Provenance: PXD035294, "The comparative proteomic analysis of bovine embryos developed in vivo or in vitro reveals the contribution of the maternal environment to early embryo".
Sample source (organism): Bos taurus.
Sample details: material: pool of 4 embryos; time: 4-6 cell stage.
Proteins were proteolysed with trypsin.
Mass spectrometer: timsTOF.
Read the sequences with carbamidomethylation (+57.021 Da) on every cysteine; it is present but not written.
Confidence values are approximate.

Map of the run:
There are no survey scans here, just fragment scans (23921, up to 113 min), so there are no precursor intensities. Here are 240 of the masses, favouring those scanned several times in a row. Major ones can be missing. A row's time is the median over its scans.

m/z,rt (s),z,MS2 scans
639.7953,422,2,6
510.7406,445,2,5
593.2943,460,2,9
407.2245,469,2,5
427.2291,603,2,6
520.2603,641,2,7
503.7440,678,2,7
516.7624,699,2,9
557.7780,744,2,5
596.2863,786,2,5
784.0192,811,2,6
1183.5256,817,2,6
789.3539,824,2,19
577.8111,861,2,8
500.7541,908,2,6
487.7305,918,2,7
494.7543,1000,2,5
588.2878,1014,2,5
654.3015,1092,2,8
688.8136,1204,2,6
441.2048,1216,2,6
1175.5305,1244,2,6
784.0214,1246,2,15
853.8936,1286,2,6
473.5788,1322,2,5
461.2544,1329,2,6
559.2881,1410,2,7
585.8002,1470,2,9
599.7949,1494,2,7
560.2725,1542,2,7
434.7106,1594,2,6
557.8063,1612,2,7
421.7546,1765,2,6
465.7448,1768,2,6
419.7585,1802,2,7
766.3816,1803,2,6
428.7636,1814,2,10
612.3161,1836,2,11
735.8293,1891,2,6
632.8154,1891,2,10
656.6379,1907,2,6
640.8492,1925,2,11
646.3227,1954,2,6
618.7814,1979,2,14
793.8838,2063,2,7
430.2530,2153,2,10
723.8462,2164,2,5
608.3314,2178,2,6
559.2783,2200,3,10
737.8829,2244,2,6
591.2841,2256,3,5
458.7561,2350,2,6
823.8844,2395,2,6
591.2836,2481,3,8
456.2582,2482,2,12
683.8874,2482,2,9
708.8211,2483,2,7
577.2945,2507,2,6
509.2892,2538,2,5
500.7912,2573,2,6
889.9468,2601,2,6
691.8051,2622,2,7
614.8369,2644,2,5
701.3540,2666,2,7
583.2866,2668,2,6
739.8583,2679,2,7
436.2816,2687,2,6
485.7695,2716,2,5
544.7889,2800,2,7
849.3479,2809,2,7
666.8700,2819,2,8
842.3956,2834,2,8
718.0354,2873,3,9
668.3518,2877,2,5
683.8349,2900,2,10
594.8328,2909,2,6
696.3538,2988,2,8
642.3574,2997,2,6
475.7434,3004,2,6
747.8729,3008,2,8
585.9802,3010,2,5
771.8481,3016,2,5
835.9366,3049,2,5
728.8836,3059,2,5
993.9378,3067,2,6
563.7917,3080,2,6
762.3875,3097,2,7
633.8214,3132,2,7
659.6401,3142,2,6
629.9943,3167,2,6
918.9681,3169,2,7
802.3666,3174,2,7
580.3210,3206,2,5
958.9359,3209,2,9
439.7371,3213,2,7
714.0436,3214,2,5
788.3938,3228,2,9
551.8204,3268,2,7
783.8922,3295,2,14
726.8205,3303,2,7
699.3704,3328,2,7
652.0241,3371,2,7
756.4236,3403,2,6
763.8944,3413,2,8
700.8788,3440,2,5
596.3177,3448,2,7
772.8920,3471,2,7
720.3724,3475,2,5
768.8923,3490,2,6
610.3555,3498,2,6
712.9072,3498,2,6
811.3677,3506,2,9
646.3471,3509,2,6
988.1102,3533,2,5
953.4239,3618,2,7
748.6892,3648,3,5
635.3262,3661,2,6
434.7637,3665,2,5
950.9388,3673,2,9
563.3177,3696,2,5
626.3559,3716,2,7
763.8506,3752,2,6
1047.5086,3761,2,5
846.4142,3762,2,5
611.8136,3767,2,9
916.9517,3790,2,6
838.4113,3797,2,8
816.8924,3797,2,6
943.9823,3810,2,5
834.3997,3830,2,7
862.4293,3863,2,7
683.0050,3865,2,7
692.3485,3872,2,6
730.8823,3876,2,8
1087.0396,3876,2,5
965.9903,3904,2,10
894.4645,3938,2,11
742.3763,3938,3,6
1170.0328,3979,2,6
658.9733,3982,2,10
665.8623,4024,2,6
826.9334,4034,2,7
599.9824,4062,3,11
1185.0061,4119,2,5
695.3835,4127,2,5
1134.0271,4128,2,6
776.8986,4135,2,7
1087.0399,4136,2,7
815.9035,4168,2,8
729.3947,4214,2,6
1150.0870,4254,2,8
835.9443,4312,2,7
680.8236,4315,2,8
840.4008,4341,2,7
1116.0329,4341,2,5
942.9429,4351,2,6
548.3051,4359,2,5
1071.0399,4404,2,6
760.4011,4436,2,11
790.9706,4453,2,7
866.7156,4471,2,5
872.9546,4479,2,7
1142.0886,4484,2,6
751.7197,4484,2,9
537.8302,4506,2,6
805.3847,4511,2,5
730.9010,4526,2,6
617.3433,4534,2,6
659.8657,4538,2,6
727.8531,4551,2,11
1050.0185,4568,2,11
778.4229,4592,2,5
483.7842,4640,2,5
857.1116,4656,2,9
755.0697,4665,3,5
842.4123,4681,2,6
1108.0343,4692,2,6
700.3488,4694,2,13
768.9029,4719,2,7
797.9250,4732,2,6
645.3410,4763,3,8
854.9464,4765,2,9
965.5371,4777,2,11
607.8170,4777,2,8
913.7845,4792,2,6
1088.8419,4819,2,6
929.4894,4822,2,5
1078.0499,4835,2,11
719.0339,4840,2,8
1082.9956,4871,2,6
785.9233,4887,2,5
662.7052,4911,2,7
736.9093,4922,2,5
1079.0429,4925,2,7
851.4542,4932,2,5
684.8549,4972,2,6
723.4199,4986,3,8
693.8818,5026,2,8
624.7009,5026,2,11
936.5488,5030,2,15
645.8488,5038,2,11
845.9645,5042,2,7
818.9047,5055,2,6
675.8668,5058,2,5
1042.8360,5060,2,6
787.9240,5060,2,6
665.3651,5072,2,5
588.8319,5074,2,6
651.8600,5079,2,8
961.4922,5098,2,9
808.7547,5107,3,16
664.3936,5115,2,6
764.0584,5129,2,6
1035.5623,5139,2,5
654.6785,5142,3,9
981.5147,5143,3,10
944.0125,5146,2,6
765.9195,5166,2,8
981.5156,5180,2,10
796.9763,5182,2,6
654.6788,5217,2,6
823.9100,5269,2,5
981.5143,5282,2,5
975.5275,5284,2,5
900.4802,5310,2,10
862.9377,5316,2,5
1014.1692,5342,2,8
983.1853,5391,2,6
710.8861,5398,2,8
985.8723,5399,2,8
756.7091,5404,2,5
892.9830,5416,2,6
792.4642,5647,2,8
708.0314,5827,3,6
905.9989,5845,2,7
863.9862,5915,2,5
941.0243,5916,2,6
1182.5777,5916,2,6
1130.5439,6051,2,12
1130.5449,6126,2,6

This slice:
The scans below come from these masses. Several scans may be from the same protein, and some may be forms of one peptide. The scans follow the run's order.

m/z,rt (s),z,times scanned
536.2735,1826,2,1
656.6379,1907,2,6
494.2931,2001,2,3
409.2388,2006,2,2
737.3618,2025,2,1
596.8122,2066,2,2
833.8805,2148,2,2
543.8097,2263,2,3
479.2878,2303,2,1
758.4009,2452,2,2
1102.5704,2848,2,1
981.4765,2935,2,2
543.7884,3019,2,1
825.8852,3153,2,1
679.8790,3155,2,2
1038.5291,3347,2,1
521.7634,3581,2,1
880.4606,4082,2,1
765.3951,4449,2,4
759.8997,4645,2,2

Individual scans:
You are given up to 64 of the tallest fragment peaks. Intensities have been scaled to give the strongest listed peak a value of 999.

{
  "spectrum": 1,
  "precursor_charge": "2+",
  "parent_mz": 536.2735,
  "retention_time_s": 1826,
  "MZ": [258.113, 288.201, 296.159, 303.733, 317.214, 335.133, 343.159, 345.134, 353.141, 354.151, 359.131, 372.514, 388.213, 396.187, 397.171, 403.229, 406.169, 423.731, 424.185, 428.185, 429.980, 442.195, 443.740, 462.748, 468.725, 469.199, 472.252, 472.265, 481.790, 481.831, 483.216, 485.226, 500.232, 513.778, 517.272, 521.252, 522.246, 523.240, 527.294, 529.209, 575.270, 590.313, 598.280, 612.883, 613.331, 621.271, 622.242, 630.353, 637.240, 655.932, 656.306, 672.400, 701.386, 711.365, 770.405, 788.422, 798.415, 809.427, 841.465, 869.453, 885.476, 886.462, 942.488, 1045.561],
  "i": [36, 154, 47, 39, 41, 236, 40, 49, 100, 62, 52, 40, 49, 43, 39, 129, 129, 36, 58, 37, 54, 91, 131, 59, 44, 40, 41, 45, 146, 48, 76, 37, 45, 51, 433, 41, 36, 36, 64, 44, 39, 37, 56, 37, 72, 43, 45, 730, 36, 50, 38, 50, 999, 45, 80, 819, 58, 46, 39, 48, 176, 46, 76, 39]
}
Fragment matches: y2 288.201 | y3 403.229 | y4 517.272 | y5 630.353 | y6 701.386 | y7 788.422 | y8 885.476 | y9 942.488 | b5 442.195 | y5-NH3 613.331 | y7-H2O 770.405 | y9-H2O++ 462.748 | b4-H2O 353.141 | b5-H2O 424.185 | internal LND 343.159 | internal PSALND 598.280
Leading candidate: EGPSALNDIR
Probability correct: 99%
Source protein: TRAF-type zinc finger domain-containing protein 1 (TRAFD1, Q58D05)

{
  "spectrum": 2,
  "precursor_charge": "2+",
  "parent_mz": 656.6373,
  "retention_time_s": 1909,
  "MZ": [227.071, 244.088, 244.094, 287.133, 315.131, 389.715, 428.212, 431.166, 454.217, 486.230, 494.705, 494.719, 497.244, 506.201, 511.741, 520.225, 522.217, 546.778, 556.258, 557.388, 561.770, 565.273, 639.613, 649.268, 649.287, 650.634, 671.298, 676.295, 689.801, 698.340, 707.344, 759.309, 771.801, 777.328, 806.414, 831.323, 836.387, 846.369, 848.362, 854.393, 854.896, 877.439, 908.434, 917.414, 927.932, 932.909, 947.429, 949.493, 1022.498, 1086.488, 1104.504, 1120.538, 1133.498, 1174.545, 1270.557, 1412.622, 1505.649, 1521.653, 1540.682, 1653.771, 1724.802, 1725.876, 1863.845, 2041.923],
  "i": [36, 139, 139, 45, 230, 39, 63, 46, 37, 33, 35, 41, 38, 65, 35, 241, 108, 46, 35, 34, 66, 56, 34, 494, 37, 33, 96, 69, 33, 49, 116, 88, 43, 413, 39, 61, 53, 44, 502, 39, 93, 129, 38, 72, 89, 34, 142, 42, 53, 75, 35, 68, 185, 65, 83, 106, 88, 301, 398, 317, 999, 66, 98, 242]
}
Fragment matches: no assignments
Leading candidate: unidentified

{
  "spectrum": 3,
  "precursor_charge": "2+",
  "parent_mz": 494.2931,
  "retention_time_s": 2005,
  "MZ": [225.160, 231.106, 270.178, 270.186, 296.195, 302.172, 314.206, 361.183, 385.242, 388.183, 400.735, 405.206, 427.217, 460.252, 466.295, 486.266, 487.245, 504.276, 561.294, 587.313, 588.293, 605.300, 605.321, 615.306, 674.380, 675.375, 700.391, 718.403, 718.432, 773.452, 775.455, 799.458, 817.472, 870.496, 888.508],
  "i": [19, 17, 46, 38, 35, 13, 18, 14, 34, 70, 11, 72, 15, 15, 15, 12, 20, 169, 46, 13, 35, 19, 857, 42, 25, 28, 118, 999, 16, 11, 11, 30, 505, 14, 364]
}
Fragment matches: y3 405.206 | y4 504.276 | y5 605.321 | y6 718.403 | y7 817.472 | y8 888.508 | b3 270.178 | y3-NH3 388.183 | y4-H2O 486.266 | y4-NH3 487.245 | y5-H2O 587.313 | y5-NH3 588.293 | y6-H2O 700.391 | y7-H2O 799.458 | y8-H2O 870.496 | b5-H2O 466.295 | internal VLT-H2O 296.195 | internal VLT 314.206 | internal AVLT 385.242
Leading candidate: VAVLTVTER
Probability correct: 99%
Source protein: EMI domain containing 1 (EMID1, A0A3Q1M651)

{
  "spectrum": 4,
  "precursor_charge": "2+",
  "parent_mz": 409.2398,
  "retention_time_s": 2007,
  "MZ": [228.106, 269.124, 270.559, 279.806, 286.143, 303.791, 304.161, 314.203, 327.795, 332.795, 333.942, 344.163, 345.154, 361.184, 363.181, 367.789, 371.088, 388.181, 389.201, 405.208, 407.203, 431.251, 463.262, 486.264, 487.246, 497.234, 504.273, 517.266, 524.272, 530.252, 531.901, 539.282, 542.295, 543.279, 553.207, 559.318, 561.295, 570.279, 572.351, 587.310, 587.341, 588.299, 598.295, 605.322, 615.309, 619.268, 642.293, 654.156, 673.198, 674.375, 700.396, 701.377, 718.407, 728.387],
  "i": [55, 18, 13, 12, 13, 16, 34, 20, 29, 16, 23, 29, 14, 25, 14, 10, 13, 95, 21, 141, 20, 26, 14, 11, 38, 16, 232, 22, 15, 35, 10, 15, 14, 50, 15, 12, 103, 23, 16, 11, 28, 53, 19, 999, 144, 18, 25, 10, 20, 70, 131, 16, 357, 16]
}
Against scan 3, this peptide measures about 170.11 Da lighter. Shared peaks include scan 3's y3, y4, y5 and y6.
Fragment matches: y2 304.161 | y3 405.208 | y4 504.273 | y5 605.322 | y6 718.407 | b3 314.203 | y3-NH3 388.181 | y4-H2O 486.264 | y4-NH3 487.246 | y5-H2O 587.310 | y5-NH3 588.299 | y6-H2O 700.396 | y6-NH3 701.377
Leading candidate: VLTVTER
Probability correct: 98%
Source protein: EMI domain containing 1 (EMID1, A0A3Q1M651)

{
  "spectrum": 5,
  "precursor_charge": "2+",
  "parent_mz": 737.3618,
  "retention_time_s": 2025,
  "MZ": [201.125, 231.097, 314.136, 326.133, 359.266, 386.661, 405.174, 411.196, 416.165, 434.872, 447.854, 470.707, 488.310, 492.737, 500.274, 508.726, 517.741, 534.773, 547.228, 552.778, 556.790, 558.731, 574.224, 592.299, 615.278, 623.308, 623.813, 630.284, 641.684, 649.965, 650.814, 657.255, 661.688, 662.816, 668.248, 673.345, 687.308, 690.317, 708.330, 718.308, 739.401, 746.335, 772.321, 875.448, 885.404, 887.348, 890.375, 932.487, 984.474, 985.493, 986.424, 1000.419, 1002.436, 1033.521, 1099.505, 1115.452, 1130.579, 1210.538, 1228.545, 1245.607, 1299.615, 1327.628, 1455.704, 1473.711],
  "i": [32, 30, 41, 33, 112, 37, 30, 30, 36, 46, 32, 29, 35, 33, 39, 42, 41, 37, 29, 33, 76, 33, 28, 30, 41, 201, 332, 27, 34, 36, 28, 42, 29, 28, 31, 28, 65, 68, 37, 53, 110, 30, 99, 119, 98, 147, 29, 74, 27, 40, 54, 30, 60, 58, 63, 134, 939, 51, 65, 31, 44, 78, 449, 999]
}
Fragment matches: y3 359.266 | y4 488.310 | y7 875.448 | y8 932.487 | y9 1033.521 | y10 1130.579 | y11 1245.607 | y11++ 623.308 | b9 986.424 | b10 1115.452 | b11 1228.545 | b12 1327.628 | y10-H2O++ 556.790 | b3-H2O 326.133 | b7-H2O 718.308 | b11-H2O 1210.538 | a2 201.125 | a12 1299.615 | precursor 1473.711 | internal DPT 314.136
Leading candidate: EVDPTGHSYELVK
Probability correct: 99%
Source protein: MAGE domain-containing protein (LOC508073, G3MYS0)

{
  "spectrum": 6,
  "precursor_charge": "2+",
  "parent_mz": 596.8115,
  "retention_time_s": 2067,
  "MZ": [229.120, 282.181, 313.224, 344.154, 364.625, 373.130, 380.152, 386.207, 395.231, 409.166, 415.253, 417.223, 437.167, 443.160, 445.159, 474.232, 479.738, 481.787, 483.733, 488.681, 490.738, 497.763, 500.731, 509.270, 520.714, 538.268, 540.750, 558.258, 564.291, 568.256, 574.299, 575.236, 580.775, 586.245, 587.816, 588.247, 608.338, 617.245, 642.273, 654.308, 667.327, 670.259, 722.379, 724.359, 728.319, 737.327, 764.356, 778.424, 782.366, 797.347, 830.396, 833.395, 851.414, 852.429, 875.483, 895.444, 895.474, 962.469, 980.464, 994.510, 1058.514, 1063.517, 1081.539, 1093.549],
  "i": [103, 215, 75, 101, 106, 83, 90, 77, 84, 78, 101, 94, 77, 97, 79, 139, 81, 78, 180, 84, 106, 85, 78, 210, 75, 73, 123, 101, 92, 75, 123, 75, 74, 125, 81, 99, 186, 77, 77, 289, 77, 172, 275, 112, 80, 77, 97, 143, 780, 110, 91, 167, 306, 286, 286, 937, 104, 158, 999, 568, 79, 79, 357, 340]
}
Fragment matches: y3 395.231 | y4 509.270 | y5 608.338 | y6 722.379 | y8 980.464 | y8++ 490.738 | y9 1093.549 | y9-H2O++ 538.268 | b5-NH3 568.256 | b6-NH3 667.327
Leading candidate: VLEENVNTFK
Probability correct: 99%
Source protein: Structural maintenance of chromosomes protein (SMC4, E1BMZ9)

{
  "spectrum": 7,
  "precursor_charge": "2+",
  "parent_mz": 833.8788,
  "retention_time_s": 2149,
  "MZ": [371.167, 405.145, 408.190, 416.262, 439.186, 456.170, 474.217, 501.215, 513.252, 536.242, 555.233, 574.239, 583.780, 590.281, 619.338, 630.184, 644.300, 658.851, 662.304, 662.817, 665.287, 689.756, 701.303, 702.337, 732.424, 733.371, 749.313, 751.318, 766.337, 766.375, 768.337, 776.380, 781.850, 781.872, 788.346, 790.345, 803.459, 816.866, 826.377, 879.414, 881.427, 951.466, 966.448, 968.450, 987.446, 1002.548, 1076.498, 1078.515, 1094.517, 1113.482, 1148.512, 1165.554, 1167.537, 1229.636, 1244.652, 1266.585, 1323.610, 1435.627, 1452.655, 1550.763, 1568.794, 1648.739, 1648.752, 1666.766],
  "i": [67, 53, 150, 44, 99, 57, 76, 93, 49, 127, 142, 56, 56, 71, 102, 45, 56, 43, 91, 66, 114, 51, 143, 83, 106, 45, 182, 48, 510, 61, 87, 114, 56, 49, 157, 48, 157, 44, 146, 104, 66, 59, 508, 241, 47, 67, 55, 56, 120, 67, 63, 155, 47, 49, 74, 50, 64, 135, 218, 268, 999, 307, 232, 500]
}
Fragment matches: y3 408.190 | y4 536.242 | y5 665.287 | y6 766.337 | y7 879.414 | y8 966.448 | y9 1094.517 | y10 1165.554 | y11 1266.585 | y12 1323.610 | y12++ 662.304 | y13 1452.655 | y14++ 776.380 | b7 701.303 | b8 788.346 | y6-CH4SO 702.337 | y6-NH3 749.313 | y9-H2O 1076.498 | y10-NH3 1148.512 | y13-NH3 1435.627 | b6-H2O 555.233 | b11-H2O 1113.482
Leading candidate: DVEGTAQSLTEQM(+15.99)NK
Probability correct: 99%
Source protein: Sequestosome 1 (SQSTM1, A0A3Q1LVE4)

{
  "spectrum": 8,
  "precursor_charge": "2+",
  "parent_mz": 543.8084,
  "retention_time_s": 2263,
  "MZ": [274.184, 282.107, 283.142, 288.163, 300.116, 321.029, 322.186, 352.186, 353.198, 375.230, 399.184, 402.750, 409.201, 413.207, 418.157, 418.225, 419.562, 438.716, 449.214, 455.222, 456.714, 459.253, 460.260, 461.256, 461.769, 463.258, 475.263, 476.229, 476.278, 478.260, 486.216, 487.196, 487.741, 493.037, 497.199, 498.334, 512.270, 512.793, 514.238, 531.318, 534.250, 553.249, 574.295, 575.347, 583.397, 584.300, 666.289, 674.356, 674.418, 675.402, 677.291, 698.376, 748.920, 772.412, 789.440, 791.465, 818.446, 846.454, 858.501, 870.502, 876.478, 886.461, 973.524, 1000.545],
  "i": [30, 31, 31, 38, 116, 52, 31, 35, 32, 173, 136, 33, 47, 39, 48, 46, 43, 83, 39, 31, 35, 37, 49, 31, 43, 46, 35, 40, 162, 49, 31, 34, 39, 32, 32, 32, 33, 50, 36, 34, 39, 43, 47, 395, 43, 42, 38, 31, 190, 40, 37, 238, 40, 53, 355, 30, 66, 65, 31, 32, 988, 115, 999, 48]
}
Fragment matches: y2 274.184 | y3 375.230 | y4 476.278 | y5 575.347 | y6 674.418 | y7 789.440 | y8 876.478 | y9 973.524 | b4 413.207 | b5 512.270 | y4-NH3 459.253 | y7-NH3 772.412 | y9-H2O++ 478.260 | internal PSD-H2O 282.107 | internal PSD 300.116 | internal PSDV 399.184
Leading candidate: LPSDVVTTVR
Probability correct: 99%
Source protein: Ornithine aminotransferase, mitochondrial (OAT, Q3ZCF5)

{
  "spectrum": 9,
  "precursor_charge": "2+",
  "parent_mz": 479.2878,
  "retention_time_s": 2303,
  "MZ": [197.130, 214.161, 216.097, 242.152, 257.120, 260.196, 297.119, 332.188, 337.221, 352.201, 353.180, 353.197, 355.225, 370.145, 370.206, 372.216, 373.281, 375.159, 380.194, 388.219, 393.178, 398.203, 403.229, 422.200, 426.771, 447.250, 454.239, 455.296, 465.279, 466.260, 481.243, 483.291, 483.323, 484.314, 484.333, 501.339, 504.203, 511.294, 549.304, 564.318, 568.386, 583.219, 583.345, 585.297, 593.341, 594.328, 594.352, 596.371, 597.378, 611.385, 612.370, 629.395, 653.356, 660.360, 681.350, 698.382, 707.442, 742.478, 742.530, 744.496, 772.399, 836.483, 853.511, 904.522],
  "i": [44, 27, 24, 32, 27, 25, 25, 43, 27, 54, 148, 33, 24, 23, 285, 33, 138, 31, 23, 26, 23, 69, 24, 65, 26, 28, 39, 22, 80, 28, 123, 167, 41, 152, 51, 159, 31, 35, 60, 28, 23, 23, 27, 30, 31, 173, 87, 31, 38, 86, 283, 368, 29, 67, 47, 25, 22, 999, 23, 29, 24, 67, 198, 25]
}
Fragment matches: y2 260.196 | y3 373.281 | y4 501.339 | y5 629.395 | y6 742.478 | b3 216.097 | b6 585.297 | b7 698.382 | y4-NH3 484.314 | y5-NH3 612.370 | b7-NH3 681.350 | internal LQQ 370.206 | internal LQQL 483.291
Leading candidate: GGTLQQLLK
Probability correct: 75%

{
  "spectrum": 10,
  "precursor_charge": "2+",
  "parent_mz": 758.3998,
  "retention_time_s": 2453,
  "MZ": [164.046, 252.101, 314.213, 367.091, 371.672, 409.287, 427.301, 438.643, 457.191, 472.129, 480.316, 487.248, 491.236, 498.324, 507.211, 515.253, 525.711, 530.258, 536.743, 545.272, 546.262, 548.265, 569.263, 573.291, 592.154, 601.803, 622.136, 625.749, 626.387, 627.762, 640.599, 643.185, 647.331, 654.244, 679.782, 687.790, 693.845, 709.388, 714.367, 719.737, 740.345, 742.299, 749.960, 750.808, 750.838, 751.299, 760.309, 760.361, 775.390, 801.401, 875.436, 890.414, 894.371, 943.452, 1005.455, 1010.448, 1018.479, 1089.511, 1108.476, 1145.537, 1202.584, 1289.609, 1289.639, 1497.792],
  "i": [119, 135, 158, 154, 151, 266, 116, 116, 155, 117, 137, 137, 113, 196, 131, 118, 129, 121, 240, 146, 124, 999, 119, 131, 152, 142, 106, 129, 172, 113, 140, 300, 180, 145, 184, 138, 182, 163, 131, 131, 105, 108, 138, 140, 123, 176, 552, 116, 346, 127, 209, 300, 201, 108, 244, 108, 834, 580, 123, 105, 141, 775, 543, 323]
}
Fragment matches: y6 548.265 | y7 647.331 | y8 775.390 | y9 890.414 | y10 1018.479 | y11 1089.511 | y11++ 545.272 | y12 1202.584 | y12++ 601.803 | y13 1289.639 | b3 314.213 | b5 498.324 | b6 626.387 | y6-H2O 530.258 | y11-NH3++ 536.743 | b4-H2O 409.287 | b5-H2O 480.316
Leading candidate: ILSLAQDQVGGSAEK
Probability correct: 99%
Source protein: Complement C4 (C4, P01030)

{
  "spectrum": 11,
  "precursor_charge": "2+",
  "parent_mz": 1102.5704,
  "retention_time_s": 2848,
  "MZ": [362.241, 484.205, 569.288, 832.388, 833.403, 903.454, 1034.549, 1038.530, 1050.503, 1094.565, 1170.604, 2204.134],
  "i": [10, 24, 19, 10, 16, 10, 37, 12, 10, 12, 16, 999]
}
Fragment matches: y3 362.241 | y11 1170.604 | b10 1034.549 | precursor 2204.134
Leading candidate: IPEEQPVAAVPAAVPDEESKK
Probability correct: 60%
Source protein: Thioredoxin-related transmembrane protein 2 (TMX2, Q2TBU2), if the peptide is right

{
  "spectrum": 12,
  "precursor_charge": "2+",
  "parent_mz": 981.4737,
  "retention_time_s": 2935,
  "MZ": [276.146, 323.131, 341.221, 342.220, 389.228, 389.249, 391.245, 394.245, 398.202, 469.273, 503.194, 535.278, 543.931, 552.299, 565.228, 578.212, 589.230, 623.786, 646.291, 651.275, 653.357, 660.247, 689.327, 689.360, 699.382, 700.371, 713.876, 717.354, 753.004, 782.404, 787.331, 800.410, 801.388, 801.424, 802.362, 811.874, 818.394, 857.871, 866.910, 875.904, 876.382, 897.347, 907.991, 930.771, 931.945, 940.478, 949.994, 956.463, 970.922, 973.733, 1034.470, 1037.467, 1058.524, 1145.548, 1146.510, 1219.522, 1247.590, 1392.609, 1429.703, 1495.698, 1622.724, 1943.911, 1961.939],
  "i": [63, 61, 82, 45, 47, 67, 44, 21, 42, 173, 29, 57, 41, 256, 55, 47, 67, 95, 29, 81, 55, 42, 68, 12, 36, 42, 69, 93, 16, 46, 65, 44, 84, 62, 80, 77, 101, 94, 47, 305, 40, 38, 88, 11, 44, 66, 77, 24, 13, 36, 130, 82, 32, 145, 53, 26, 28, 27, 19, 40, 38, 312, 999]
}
Fragment matches: y4 552.299 | y5 699.382 | y6 800.410 | y11 1392.609 | y15++ 931.945 | b3 341.221 | b4 469.273 | b6 717.354 | b7 818.394 | b9 1034.470 | y4-NH3 535.278 | y6-H2O 782.404 | y13-H2O++ 802.362 | b6-CH4SO 653.357 | b7-NH3 801.388 | a6 689.360 | precursor 1961.939
Leading candidate: VLQQTM(+15.99)TSEQTFYLEK
Probability correct: 99%
Source protein: Mitochondrial genome maintenance exonuclease 1 (MGME1, Q1LZC4)

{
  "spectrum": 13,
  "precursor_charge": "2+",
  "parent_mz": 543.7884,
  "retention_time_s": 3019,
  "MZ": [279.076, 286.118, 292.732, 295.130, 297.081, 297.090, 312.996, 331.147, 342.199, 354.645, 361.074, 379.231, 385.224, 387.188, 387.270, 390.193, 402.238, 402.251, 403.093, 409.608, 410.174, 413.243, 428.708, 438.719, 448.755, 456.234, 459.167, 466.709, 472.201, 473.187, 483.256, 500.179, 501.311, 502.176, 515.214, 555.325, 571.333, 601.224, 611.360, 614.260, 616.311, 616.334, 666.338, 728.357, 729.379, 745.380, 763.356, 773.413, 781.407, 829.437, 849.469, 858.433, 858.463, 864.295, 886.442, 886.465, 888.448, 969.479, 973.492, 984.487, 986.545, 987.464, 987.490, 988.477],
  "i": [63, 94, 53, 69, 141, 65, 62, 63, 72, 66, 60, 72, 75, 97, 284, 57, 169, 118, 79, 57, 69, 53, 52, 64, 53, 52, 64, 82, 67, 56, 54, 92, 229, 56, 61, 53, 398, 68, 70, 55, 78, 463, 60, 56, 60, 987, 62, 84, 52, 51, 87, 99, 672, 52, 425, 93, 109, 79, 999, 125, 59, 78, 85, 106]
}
Fragment matches: y3 402.238 | y4 501.311 | y5 616.334 | y6 745.380 | y7 858.463 | y8 973.492 | b3 342.199 | y6-NH3 728.357 | internal EDVQ 472.201 | internal DLED 473.187
Leading candidate: LDLEDVQVR
Probability correct: 99%
Source protein: Structural maintenance of chromosomes protein (SMC4, E1BMZ9)

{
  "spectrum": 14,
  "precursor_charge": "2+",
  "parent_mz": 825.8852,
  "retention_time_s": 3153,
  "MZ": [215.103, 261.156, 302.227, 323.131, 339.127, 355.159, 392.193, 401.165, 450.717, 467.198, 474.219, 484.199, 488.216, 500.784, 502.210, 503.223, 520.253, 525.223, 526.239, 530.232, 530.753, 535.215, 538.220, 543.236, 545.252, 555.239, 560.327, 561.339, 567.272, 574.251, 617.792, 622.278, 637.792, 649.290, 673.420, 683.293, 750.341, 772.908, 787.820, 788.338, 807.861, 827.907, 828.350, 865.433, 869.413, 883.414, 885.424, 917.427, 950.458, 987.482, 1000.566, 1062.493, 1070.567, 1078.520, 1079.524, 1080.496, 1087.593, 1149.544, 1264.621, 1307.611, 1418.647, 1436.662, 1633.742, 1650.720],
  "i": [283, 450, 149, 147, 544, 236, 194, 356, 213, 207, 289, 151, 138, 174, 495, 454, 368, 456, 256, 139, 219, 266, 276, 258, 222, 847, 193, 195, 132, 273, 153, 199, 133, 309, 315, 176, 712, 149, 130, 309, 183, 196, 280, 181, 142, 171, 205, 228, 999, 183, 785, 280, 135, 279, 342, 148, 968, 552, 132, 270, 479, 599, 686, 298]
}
Compared with scan 7, this peptide measures about 15.99 Da lighter. Recurring here: scan 7's b8. Moved by the same mass: scan 7's y3 to 392.193, y4 to 520.253, y5 to 649.290, y6 to 750.341, y8 to 950.458.
Fragment matches: y2 261.156 | y3 392.193 | y4 520.253 | y5 649.290 | y6 750.341 | y8 950.458 | y9 1078.520 | y10 1149.544 | y12 1307.611 | y13 1436.662 | b2 215.103 | b4 401.165 | b5 502.210 | b8 788.338 | y4-NH3 503.223 | y9-H2O++ 530.753 | y13-H2O 1418.647 | b5-H2O 484.199 | b6-H2O 555.239 | b7-H2O 683.293 | b9-H2O 883.414 | a5 474.219 | y9 isotope 1079.524
Leading candidate: DVEGTAQSLTEQMNK
Probability correct: 99%
Source protein: Sequestosome 1 (SQSTM1, A0A3Q1LVE4)

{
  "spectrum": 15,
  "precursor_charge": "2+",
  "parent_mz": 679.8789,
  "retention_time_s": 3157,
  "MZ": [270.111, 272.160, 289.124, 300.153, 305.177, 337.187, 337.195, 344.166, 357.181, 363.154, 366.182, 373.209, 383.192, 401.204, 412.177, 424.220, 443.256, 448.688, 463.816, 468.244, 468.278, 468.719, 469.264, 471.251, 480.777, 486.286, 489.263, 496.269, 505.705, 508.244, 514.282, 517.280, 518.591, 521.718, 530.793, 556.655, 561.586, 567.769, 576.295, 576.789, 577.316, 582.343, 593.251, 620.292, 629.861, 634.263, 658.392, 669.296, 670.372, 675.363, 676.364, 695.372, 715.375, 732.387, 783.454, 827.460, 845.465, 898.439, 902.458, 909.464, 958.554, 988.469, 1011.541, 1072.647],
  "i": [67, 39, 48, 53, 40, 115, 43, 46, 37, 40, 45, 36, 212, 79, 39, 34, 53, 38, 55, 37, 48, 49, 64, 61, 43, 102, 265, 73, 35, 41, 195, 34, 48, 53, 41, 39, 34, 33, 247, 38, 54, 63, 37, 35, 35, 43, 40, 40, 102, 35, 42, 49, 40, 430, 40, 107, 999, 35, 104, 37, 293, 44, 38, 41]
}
Fragment matches: y3 305.177 | y5 489.263 | y6 576.295 | y7 675.363 | y8 732.387 | y9 845.465 | y10 958.554 | b4 401.204 | b5 514.282 | b8 783.454 | y5-H2O 471.251 | y9-H2O 827.460 | b4-H2O 383.192 | b5-H2O 496.269 | a5 486.286 | internal ASL 272.160
Leading candidate: EASLILGVSPSASK
Probability correct: 99%
Source protein: DnaJ heat shock protein family (Hsp40) member C15 (DNAJC15, A0A3Q1MB08)

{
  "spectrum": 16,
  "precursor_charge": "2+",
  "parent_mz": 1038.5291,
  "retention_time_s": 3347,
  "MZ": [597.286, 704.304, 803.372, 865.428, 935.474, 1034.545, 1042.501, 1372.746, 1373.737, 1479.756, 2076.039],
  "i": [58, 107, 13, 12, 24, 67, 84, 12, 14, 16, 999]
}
Fragment matches: y6 704.304 | y7 803.372 | y10 1042.501 | y15 1479.756 | b5 597.286 | b9 935.474 | b10 1034.545 | b14 1372.746 | precursor 2076.039 | b14 isotope 1373.737
Leading candidate: IPEEQPVAAVPAAVPDEESK
Probability correct: 90%
Source protein: Thioredoxin-related transmembrane protein 2 (TMX2, Q2TBU2)

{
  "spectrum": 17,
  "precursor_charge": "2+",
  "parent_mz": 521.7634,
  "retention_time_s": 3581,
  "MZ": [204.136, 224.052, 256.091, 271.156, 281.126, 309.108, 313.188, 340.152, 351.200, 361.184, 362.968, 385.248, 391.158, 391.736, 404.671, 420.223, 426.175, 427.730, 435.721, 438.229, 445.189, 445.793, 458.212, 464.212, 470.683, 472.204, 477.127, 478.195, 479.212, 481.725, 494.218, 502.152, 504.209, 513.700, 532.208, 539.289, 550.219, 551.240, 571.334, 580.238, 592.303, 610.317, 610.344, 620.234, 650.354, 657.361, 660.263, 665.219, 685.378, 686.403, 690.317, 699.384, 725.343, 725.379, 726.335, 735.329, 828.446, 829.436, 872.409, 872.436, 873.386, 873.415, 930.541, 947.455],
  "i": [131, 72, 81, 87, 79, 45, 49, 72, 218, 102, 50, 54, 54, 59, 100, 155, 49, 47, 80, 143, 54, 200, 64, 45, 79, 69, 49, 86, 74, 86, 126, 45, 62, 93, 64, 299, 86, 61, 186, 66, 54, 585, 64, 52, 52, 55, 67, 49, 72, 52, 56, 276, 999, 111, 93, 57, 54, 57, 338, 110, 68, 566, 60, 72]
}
Fragment matches: y2 204.136 | y3 351.200 | y4 438.229 | y5 539.289 | y6 610.317 | y7 725.343 | y8 872.409 | y4-H2O 420.223 | y6-H2O 592.303
Leading candidate: GLFDATSFGK
Probability correct: 99%
Source protein: ADP/ATP translocase 4 (SLC25A31, Q2YDD9)

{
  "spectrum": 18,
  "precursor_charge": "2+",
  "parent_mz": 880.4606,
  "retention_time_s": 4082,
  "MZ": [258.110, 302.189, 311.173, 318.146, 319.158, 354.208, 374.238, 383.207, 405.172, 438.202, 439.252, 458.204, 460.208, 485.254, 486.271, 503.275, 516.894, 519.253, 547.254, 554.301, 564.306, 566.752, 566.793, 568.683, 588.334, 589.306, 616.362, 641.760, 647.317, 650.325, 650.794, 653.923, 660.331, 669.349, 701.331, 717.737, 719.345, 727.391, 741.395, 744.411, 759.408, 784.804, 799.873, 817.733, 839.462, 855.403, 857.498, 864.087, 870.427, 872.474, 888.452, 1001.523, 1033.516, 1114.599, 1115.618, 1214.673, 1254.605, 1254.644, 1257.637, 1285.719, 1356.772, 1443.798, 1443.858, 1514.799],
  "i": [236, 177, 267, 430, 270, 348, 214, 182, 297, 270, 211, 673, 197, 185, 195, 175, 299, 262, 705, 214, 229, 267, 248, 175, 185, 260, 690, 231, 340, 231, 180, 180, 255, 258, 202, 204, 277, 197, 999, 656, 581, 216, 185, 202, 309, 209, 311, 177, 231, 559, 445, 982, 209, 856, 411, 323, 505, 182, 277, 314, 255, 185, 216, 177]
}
Fragment matches: y3 374.238 | y4 503.275 | y5 616.362 | y6 744.411 | y7 872.474 | y8 1001.523 | y9 1114.599 | b3 318.146 | b4 405.172 | b6 547.254 | b8 759.408 | b9 888.452 | b12 1257.637 | y6-NH3 727.391 | b5-H2O 458.204 | b8-H2O 741.395 | b9-H2O 870.427 | a6 519.253
Leading candidate: M(+15.99)VASAAVLEQQLEQVK
Probability correct: 99%
Source protein: Golgin A3 (GOLGA3, A0AAA9SFD3)

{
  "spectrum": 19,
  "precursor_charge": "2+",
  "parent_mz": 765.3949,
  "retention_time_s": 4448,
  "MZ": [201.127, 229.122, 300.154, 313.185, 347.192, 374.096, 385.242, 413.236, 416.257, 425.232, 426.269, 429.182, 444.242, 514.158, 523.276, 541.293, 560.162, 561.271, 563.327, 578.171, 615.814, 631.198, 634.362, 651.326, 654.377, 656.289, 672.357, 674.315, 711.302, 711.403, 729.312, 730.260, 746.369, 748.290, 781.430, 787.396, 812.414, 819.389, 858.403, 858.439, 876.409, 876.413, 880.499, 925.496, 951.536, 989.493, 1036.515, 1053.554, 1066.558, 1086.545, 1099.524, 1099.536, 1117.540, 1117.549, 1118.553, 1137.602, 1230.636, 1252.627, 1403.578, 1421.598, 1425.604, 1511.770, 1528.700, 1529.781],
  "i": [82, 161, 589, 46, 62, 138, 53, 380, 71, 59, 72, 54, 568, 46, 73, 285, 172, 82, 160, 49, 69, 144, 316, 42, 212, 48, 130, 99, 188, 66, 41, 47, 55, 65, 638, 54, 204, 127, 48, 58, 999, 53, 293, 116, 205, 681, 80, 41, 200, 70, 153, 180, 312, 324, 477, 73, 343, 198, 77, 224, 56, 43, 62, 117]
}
Fragment matches: y3 347.192 | y4 444.242 | y6 672.357 | y7 819.389 | y8 876.413 | y9 989.493 | y10 1117.549 | y11 1230.636 | y11++ 615.814 | b2 229.122 | b3 300.154 | b4 413.236 | b5 541.293 | b6 654.377 | b7 711.403 | b8 858.439 | b10 1086.545 | y8-CH4SO 812.414 | y8-H2O 858.403 | y9-CH4SO 925.496 | y10-CH4SO 1053.554 | y10-H2O 1099.536 | a2 201.127 | a4 385.242 | precursor 1529.781 | internal AIQ 313.185 | internal LAIQ 426.269
Leading candidate: DLAIQLGM(+15.99)LDPAEK
Probability correct: 99%
Source protein: Peroxiredoxin-6 (PRDX6, O77834)
Another precursor seems to contribute: EM(+15.99)DADAVFAFQLR [z=2] - y3 416.257 | y4 563.327 | b5 578.171 | y5 634.362 | y6 781.430 | y7 880.499 | y8 951.536 | y9 1066.558 | y10 1137.602 | y11 1252.627

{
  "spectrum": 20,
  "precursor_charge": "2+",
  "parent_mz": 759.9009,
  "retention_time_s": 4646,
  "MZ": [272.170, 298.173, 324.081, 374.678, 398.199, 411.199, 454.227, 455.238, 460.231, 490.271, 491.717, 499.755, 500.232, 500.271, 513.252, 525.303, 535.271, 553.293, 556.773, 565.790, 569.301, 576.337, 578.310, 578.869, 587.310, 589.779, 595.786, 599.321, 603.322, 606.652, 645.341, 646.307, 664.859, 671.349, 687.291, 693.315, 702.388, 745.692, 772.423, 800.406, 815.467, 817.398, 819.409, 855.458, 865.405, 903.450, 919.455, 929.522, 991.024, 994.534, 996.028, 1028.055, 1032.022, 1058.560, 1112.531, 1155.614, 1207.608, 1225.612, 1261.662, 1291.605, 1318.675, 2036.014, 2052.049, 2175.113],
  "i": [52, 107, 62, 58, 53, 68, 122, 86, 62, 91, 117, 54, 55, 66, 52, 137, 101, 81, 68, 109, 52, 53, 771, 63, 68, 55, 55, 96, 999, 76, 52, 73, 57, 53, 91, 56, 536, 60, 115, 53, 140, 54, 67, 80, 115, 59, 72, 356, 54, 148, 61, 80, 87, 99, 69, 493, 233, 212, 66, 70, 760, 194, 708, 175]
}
Fragment matches: y2 272.170 | y5 603.322 | y6 702.388 | y7 815.467 | y8 929.522 | y9 1058.560 | y10 1155.614 | y10++ 578.310 | y11 1318.675 | b7 817.398 | y10-H2O++ 569.301 | b6-NH3 687.291 | internal PENL 454.227 | internal PENLV 553.293
Leading candidate: SLYPENLVPSFPR
Probability correct: 99%
Source protein: TRAF-type zinc finger domain-containing protein 1 (TRAFD1, Q58D05)

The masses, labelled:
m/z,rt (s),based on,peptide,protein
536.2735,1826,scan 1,EGPSALNDIR,TRAFD1
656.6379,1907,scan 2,unlabelled,-
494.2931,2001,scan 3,VAVLTVTER,EMID1
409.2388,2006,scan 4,VLTVTER,EMID1
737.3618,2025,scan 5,EVDPTGHSYELVK,MAGE domain-containing protein (G3MYS0)
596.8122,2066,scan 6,VLEENVNTFK,SMC4
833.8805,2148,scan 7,DVEGTAQSLTEQM(+15.99)NK,SQSTM1
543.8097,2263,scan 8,LPSDVVTTVR,OAT
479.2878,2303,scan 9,GGTLQQLLK (uncertain),-
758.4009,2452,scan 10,ILSLAQDQVGGSAEK,C4
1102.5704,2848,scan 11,IPEEQPVAAVPAAVPDEESKK (uncertain),"TMX2, if the peptide is right"
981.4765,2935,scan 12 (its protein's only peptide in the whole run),VLQQTM(+15.99)TSEQTFYLEK,MGME1 (rests on one peptide)
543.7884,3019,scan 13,LDLEDVQVR,SMC4
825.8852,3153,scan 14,DVEGTAQSLTEQMNK,SQSTM1
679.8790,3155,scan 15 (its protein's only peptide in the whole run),EASLILGVSPSASK,DNAJC15 (rests on one peptide)
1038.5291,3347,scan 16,IPEEQPVAAVPAAVPDEESK,TMX2
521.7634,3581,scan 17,GLFDATSFGK,SLC25A31
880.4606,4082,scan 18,M(+15.99)VASAAVLEQQLEQVK,GOLGA3
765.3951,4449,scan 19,DLAIQLGM(+15.99)LDPAEK,PRDX6
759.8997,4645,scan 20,SLYPENLVPSFPR,TRAFD1

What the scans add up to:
- Scans 1 and 20: 2 peptides of TRAF-type zinc finger domain-containing protein 1 (TRAFD1, Q58D05). These scans cover residues 273-282 and 518-530 of its 580 residues.
- Scans 3 and 4: 2 peptides of EMI domain containing 1 (EMID1, A0A3Q1M651). These scans cover residues 156-164 of its 459 residues.
- Scans 6 and 13: 2 peptides of Structural maintenance of chromosomes protein (SMC4, E1BMZ9). These scans cover residues 393-401 and 858-867 of its 1288 residues.